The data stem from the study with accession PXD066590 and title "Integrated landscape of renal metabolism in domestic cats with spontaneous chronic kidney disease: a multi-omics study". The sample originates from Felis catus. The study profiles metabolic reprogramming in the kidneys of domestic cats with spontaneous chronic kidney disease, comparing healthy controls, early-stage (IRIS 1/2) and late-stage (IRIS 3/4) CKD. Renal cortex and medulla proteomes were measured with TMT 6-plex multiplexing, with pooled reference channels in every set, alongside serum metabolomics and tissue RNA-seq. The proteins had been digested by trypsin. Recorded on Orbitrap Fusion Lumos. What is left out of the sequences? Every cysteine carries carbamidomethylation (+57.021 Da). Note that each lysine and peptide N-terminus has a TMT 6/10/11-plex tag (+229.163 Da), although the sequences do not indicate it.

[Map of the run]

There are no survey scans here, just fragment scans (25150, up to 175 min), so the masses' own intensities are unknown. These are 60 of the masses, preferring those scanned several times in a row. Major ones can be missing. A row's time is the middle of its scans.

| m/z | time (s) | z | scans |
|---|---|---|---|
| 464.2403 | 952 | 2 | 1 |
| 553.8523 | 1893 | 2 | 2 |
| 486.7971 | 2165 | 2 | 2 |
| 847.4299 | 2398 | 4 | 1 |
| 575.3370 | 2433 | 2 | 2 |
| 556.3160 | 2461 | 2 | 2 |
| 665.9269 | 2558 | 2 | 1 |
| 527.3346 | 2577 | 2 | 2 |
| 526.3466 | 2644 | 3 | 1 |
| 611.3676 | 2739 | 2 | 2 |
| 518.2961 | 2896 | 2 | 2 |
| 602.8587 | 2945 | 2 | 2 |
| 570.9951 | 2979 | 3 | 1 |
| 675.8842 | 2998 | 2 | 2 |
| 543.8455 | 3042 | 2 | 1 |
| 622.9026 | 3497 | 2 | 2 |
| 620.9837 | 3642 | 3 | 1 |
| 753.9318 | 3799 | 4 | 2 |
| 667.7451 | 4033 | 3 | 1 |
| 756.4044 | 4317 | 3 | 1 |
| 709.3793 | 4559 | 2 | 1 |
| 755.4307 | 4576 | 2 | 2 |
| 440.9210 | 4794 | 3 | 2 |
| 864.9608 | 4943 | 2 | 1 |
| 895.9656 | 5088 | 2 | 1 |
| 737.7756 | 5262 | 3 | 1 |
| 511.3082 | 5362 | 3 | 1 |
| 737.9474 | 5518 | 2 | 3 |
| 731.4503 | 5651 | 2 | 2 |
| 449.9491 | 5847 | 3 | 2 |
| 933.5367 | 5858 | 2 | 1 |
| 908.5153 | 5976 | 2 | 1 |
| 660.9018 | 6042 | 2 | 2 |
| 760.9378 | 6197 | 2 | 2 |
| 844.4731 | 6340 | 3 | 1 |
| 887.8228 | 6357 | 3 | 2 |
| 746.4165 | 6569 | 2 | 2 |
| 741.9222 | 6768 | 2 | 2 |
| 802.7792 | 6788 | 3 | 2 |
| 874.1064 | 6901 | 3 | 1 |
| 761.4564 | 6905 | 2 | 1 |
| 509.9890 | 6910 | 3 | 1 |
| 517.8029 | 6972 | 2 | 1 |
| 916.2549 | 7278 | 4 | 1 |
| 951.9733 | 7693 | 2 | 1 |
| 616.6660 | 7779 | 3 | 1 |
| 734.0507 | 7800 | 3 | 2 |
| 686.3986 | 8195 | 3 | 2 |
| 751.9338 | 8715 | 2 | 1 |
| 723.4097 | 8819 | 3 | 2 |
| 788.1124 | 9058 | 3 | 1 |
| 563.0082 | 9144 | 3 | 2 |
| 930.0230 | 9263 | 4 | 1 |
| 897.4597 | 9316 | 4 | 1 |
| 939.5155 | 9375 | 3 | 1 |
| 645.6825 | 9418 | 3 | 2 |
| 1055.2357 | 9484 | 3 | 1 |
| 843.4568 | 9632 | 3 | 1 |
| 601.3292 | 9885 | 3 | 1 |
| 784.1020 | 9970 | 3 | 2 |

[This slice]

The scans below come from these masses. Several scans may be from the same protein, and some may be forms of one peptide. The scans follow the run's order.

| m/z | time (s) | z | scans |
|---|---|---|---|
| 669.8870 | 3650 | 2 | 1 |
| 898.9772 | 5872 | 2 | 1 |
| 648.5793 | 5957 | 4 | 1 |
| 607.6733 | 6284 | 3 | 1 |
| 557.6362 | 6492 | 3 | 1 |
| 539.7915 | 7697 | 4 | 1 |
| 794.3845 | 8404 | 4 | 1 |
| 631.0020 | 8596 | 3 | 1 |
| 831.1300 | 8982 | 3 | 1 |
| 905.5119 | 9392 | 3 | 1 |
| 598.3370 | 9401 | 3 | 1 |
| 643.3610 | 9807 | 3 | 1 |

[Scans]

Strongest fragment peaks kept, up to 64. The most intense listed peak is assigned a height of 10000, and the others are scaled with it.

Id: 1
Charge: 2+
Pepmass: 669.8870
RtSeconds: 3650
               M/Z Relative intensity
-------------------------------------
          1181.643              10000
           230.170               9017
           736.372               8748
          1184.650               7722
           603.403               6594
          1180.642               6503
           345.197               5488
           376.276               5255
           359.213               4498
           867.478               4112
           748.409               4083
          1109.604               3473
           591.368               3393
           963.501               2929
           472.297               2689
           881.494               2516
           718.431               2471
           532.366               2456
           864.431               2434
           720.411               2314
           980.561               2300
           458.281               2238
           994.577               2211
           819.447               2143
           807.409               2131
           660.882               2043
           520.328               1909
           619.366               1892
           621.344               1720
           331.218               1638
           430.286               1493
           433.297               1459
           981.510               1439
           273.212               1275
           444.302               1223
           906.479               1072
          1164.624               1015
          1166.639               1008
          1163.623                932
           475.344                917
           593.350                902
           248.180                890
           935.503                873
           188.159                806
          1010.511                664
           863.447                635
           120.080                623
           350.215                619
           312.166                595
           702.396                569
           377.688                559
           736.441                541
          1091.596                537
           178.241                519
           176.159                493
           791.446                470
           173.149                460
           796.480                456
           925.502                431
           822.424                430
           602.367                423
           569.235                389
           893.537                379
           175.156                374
Rank 1: DLYDAGVK (confident)
From: Annexin (ANXA2, A0ABI8A2I2)
Assignments:
230.170 → whole tag
345.197 → b1
376.276 → y1
430.286 → a2
458.281 → b2
475.344 → y2
532.366 → y3
593.350 → a3
603.403 → y4
621.344 → b3
660.882 → p-H2O++
718.431 → y5
736.372 → b4
807.409 → b5
864.431 → b6
881.494 → y6
935.503 → a7
963.501 → b7
994.577 → y7

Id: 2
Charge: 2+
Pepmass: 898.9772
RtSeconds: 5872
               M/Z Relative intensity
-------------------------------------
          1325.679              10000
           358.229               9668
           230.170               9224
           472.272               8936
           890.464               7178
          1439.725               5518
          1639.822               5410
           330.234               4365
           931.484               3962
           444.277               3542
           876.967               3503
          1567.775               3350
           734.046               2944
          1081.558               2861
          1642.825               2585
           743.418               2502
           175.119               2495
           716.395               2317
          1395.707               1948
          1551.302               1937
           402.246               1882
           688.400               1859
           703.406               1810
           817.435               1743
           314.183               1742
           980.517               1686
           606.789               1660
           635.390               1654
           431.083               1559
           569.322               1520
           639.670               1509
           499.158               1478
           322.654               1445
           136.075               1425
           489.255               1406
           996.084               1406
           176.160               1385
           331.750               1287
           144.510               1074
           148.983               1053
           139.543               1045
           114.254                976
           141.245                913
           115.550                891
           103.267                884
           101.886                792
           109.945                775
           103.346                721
Rank 1: QNPFTNYTTVAGVR (confident)
From: Sulfotransferase (LOC101086557, A0ABI7X3L8)
Assignments:
136.075 → Imm-Y
175.119 → y1
230.170 → whole tag
314.183 → y3-NH3
330.234 → a1
358.229 → b1
402.246 → y4
444.277 → a2
472.272 → b2
569.322 → b3
688.400 → a4
703.406 → y7
716.395 → b4
817.435 → b5
890.464 → p-NH3++
931.484 → b6
980.517 → y9
1081.558 → y10
1325.679 → y12
1395.707 → b10
1439.725 → y13

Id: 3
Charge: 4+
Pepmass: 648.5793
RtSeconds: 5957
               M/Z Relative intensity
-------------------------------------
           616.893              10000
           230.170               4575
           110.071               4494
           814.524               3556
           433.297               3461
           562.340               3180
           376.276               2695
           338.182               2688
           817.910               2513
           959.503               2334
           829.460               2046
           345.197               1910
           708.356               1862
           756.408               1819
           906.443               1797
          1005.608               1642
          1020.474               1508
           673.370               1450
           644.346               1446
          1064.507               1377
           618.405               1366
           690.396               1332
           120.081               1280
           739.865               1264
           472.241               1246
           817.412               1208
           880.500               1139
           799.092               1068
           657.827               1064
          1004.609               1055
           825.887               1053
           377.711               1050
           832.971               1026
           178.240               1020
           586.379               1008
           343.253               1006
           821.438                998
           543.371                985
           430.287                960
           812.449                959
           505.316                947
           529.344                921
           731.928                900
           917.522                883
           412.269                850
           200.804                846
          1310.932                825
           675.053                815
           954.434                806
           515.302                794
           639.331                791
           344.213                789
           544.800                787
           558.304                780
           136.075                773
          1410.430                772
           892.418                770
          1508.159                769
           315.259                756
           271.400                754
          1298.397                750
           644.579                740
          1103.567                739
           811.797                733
Rank 1: N(+0.98)GLEFDTGIHYVGHMQEGK (confident)
From: All-trans-retinol 13,14-reductase (RETSAT, A0ABI7W0M5)
Assignments:
110.071 → Imm-H
120.081 → Imm-F
136.075 → Imm-Y
230.170 → whole tag
345.197 → b1
376.276 → y1
433.297 → y2
472.241 → y10+++
515.302 → b3
562.340 → y3
639.331 → y9++
644.346 → b4
657.827 → b10++
673.370 → y4-NH3
690.396 → y4
817.412 → b13++
821.438 → y5
906.443 → b6
1064.507 → b8

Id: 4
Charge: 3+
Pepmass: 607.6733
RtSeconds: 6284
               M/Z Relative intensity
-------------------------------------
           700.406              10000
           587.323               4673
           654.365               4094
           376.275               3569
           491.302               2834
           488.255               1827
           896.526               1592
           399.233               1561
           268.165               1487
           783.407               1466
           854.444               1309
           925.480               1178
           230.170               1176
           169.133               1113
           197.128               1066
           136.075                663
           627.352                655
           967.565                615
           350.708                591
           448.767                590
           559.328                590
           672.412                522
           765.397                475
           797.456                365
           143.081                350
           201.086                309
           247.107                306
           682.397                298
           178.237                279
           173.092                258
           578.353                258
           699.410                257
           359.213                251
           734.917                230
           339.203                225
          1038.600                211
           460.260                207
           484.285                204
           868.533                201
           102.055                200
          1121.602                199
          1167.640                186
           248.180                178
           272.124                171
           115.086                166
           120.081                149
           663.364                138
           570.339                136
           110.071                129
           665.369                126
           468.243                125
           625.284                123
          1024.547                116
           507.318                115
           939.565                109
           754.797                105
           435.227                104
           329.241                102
Rank 1: EEVIPVAAEYDK (confident)
From: Medium-chain specific acyl-CoA dehydrogenase, mitochondrial (ALDH1A3, A0ABI7Y1A1)
Assignments:
102.055 → Imm-E
115.086 → internal AA-CO
136.075 → Imm-Y
143.081 → internal AA
169.133 → internal PV-CO
173.092 → internal AE-CO
197.128 → internal PV
201.086 → internal AE
230.170 → whole tag
268.165 → internal PVA
272.124 → internal AAE
339.203 → internal PVAA
359.213 → b1
376.275 → y1
460.260 → a2
468.243 → internal PVAAE
488.255 → b2
491.302 → y2
559.328 → a3
587.323 → b3
654.365 → y3
672.412 → a4
682.397 → b4-H2O
700.406 → b4
765.397 → y4-H2O
783.407 → y4
797.456 → b5
854.444 → y5
868.533 → a6
896.526 → b6
925.480 → y6
939.565 → a7
967.565 → b7
1024.547 → y7
1038.600 → b8
1121.602 → y8
1167.640 → b9

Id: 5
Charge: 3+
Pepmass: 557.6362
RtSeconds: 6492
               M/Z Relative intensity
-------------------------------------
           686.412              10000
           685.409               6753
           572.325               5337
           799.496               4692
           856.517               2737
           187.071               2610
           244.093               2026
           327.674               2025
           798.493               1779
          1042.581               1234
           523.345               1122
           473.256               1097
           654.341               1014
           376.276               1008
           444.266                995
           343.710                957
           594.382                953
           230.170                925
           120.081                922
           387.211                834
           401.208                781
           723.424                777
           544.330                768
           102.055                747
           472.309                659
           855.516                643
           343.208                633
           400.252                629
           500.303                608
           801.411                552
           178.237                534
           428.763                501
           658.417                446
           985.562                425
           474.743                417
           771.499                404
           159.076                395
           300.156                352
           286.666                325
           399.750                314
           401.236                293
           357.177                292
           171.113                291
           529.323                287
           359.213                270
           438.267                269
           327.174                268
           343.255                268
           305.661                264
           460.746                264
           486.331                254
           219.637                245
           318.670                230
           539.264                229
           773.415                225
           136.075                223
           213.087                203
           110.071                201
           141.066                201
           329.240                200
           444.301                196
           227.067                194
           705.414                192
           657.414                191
Rank 1: AHTDFFEAFK (confident)
From: COP9 signalosome complex subunit 2 (COPS2, A0ABI7YC78)
Assignments:
102.055 → Imm-E
110.071 → Imm-H
120.081 → Imm-F
219.637 → b2++
230.170 → whole tag
318.670 → b4-H2O++
327.674 → b4++
376.276 → y1
401.208 → b5++
438.267 → b2
474.743 → b6++
523.345 → y2
539.264 → b7++
594.382 → y3
654.341 → b4
705.414 → y4-H2O
723.424 → y4
773.415 → a5
801.411 → b5

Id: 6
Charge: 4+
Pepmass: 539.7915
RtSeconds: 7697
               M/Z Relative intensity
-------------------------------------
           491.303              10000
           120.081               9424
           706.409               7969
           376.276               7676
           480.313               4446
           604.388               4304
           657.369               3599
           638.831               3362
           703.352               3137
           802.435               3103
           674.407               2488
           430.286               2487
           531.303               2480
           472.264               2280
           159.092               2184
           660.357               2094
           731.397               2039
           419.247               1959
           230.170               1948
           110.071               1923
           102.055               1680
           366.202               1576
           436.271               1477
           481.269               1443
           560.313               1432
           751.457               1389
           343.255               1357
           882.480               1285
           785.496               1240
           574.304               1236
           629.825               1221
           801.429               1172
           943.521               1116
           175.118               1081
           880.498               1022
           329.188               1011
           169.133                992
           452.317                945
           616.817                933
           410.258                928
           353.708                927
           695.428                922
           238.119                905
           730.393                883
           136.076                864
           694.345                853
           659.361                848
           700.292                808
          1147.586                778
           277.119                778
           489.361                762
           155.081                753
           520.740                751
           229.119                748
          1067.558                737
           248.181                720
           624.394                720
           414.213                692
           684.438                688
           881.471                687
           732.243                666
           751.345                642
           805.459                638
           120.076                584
Rank 1: LHPEPGTWEEFLDK (confident)
From: Sulfotransferase (LOC101086557, A0ABI7X3L8)
Assignments:
102.055 → Imm-E
110.071 → Imm-H
120.081 → Imm-F
155.081 → internal PG
159.092 → Imm-W
229.119 → internal LD
230.170 → whole tag
277.119 → internal EF
343.255 → b1
353.708 → b4++
376.276 → y1
452.317 → a2
472.264 → b7-H2O++
480.313 → b2
481.269 → b7++
491.303 → y2
574.304 → b8++
604.388 → y3
629.825 → b9-H2O++
638.831 → b9++
694.345 → b10-H2O++
700.292 → internal PGTWEE
703.352 → b10++
706.409 → b4
751.457 → y4
880.498 → y5
943.521 → b7-H2O

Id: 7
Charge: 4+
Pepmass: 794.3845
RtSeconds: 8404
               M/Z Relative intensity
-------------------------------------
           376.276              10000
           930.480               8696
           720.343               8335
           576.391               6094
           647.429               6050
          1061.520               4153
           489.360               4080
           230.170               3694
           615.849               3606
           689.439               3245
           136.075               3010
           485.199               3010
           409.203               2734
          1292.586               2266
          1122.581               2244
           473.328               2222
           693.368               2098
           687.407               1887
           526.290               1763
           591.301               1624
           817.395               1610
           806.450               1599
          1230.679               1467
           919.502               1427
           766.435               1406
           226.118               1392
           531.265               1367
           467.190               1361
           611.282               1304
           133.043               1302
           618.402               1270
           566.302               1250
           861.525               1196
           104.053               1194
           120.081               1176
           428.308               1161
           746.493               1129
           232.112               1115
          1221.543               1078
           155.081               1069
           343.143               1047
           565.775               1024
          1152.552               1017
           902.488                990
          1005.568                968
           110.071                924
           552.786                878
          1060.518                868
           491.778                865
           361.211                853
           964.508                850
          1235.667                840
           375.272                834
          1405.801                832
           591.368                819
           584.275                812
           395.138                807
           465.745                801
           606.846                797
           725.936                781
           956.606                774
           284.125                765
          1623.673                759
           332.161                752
Rank 1: MTEEPLMCAYCVTEPGAGSDVASIK (confident)
From: Medium-chain specific acyl-CoA dehydrogenase, mitochondrial (ALDH1A3, A0ABI7Y1A1)
Assignments:
104.053 → Imm-M
133.043 → Imm-C(cam)
136.075 → Imm-Y
155.081 → internal PG
226.118 → internal PGA
230.170 → whole tag
284.125 → internal EPG
361.211 → b1
376.276 → y1
395.138 → internal CAY
485.199 → internal PGAGSD
489.360 → y2
576.391 → y3
591.301 → b3
606.846 → y11-H2O++
615.849 → y11++
647.429 → y4
720.343 → b4
746.493 → y5
817.395 → b5
861.525 → y6
902.488 → a6
930.480 → b6
1005.568 → y8
1061.520 → b7
1221.543 → b8
1230.679 → y11
1292.586 → b9

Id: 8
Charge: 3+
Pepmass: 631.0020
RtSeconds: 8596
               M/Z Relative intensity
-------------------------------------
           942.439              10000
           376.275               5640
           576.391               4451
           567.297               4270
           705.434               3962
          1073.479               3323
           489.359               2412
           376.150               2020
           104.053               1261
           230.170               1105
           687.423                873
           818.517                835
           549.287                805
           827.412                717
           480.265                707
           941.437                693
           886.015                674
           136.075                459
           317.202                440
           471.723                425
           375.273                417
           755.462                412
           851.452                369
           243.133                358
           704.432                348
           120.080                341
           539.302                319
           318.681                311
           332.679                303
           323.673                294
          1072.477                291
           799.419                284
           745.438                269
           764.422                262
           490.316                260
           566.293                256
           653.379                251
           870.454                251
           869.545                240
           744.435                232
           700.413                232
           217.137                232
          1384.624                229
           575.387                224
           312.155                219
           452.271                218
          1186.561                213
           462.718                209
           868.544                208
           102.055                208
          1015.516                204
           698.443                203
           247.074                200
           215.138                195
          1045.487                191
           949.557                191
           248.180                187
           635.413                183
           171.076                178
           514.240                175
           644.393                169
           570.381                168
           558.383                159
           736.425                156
Rank 1: SYSPYDMLESIK (confident)
From: Annexin (ANXA2, A0ABI8A2I2)
Assignments:
102.055 → Imm-E
104.053 → Imm-M
136.075 → Imm-Y
215.138 → internal LE-CO
230.170 → whole tag
243.133 → internal LE
247.074 → internal DM
317.202 → b1
376.150 → internal PYD
376.275 → y1
452.271 → a2
480.265 → b2
489.359 → y2
539.302 → a3
549.287 → b3-H2O
558.383 → y3-H2O
567.297 → b3
576.391 → y3
687.423 → y4-H2O
705.434 → y4
799.419 → a5
818.517 → y5
827.412 → b5
942.439 → b6
949.557 → y6
1045.487 → a7
1073.479 → b7
1186.561 → b8
1384.624 → b10-H2O

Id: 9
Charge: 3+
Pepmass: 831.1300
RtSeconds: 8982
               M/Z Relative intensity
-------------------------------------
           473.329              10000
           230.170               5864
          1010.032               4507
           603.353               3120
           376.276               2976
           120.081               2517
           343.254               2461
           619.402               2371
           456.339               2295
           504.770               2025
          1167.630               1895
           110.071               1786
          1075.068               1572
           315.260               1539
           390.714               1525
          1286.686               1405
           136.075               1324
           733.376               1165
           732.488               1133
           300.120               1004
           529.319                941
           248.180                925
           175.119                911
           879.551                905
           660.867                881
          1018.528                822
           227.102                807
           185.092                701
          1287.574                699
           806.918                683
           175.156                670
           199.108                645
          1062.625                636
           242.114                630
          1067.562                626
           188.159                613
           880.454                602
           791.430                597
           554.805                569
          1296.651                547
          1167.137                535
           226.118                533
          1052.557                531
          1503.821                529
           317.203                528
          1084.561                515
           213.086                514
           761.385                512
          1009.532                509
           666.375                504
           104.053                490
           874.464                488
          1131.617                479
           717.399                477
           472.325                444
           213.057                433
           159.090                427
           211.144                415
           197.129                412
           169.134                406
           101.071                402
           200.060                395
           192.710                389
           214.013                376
Rank 1: ILYLFYEDMKEDPK (fairly confident) or ILYIFYEDMKEDPK (doubtful)
Leucine and isoleucine cannot be told apart here.
From: Sulfotransferase (LOC101086557, A0ABI7X3L8)
Assignments (first sequence):
104.053 → Imm-M
120.081 → Imm-F
136.075 → Imm-Y
185.092 → internal DP-CO
213.086 → internal DP
230.170 → whole tag
315.260 → a1
343.254 → b1
376.276 → y1
456.339 → b2
473.329 → y2
529.319 → y5-NH3++
603.353 → y6++
619.402 → b3
660.867 → y7++
717.399 → y4
732.488 → b4
733.376 → internal EDMK
806.918 → y9++
879.551 → b5
880.454 → y10++
1010.032 → b12++
1018.528 → y12++
1075.068 → y13++
1286.686 → b8

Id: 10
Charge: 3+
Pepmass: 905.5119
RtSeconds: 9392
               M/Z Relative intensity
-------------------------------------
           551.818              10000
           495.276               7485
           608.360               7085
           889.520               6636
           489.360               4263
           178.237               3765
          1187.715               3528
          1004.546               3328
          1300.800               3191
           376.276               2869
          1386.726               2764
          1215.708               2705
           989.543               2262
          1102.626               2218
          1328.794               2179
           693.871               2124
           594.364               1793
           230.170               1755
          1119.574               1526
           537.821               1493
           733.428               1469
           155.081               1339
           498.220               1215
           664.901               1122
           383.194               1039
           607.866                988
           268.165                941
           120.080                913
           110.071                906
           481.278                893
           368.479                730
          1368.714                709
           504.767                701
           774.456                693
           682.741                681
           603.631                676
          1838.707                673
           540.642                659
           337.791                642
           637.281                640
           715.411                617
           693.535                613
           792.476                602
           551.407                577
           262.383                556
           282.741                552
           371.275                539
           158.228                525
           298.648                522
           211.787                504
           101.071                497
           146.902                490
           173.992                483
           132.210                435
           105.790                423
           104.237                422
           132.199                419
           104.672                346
Rank 1: RVPFMELIIPGLDN(+0.98)GVEDLK (confident)
From: Sulfotransferase (LOC101086557, A0ABI7X3L8)
Assignments:
120.080 → Imm-F
155.081 → internal PG
230.170 → whole tag
268.165 → internal IPG
376.276 → y1
383.194 → internal PGLD
489.360 → y2
495.276 → b6++
498.220 → internal PGLDN(+0.98)
551.818 → b7++
608.360 → b8++
664.901 → b9++
693.871 → y11++
733.428 → y4
889.520 → y6
989.543 → b6
1004.546 → y7
1102.626 → b7
1119.574 → y8
1187.715 → a8
1215.708 → b8
1300.800 → a9
1328.794 → b9
1368.714 → y11-H2O
1386.726 → y11

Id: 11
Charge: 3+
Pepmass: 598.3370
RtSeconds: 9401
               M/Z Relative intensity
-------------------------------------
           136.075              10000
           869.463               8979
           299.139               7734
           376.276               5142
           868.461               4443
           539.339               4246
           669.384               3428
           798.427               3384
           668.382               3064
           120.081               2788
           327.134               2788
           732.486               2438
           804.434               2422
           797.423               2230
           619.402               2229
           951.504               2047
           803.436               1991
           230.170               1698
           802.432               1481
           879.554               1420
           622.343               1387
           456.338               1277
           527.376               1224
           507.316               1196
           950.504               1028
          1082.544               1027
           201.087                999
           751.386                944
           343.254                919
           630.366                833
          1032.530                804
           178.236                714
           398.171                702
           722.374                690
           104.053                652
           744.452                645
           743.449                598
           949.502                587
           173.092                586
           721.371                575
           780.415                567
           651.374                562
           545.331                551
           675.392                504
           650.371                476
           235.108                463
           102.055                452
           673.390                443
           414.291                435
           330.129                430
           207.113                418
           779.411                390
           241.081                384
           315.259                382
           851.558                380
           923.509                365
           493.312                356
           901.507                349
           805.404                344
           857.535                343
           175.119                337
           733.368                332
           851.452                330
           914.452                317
Compared with scan 9, this peptide measures about 698.38 Da lighter. Recurring here: that scan's b1, b2, b3, b4, b5 and y1.
Rank 1: ILYLFYEDMK (fairly confident) or ILYIFYEDMK (doubtful)
Leucine and isoleucine cannot be told apart here.
From: Sulfotransferase (LOC101086557, A0ABI7X3L8)
Assignments (first sequence):
102.055 → Imm-E
104.053 → Imm-M
120.081 → Imm-F
136.075 → Imm-Y
230.170 → whole tag
315.259 → a1
343.254 → b1
376.276 → y1
456.338 → b2
507.316 → y2
619.402 → b3
622.343 → y3
732.486 → b4
751.386 → y4
851.558 → a5
879.554 → b5
914.452 → y5

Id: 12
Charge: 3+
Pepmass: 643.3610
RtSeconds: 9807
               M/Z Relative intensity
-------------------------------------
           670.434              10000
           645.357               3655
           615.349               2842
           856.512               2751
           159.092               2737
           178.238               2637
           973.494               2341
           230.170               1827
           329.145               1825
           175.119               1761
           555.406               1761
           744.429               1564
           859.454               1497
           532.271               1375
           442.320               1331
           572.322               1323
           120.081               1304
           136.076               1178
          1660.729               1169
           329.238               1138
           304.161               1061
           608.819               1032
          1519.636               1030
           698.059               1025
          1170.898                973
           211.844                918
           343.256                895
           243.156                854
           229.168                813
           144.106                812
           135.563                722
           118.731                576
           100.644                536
Rank 1: unassigned

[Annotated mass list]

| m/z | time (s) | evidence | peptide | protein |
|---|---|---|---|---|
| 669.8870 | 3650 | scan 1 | DLYDAGVK | ANXA2 |
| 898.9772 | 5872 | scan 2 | QNPFTNYTTVAGVR | Sulfotransferase (A0ABI7X3L8) |
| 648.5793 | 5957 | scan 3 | N(+0.98)GLEFDTGIHYVGHMQEGK | RETSAT |
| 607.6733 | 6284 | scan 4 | EEVIPVAAEYDK | ALDH1A3 |
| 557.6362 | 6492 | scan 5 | AHTDFFEAFK | COPS2 |
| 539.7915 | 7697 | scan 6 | LHPEPGTWEEFLDK | Sulfotransferase (A0ABI7X3L8) |
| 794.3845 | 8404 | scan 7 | MTEEPLMCAYCVTEPGAGSDVASIK | ALDH1A3 |
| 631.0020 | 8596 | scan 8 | SYSPYDMLESIK | ANXA2 |
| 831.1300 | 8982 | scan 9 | ILYLFYEDMKEDPK | Sulfotransferase (A0ABI7X3L8) |
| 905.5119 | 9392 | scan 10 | RVPFMELIIPGLDN(+0.98)GVEDLK | Sulfotransferase (A0ABI7X3L8) |
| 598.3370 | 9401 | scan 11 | ILYLFYEDMK | Sulfotransferase (A0ABI7X3L8) |
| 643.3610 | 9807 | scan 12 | unassigned | - |

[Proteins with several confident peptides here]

- Scans 1 and 8: 2 peptides of Annexin (ANXA2, A0ABI8A2I2). These scans cover residues 225-232 and 262-273 of its 367 residues.
- Scans 2, 6, 9, 10 and 11: 5 peptides of Sulfotransferase (LOC101086557, A0ABI7X3L8). These scans cover residues 78-97, 148-161, 188-201 and 234-247 of its 295 residues.
- Scans 4 and 7: 2 peptides of Medium-chain specific acyl-CoA dehydrogenase, mitochondrial (ALDH1A3, A0ABI7Y1A1). These scans cover residues 118-129 and 209-233 of its 481 residues.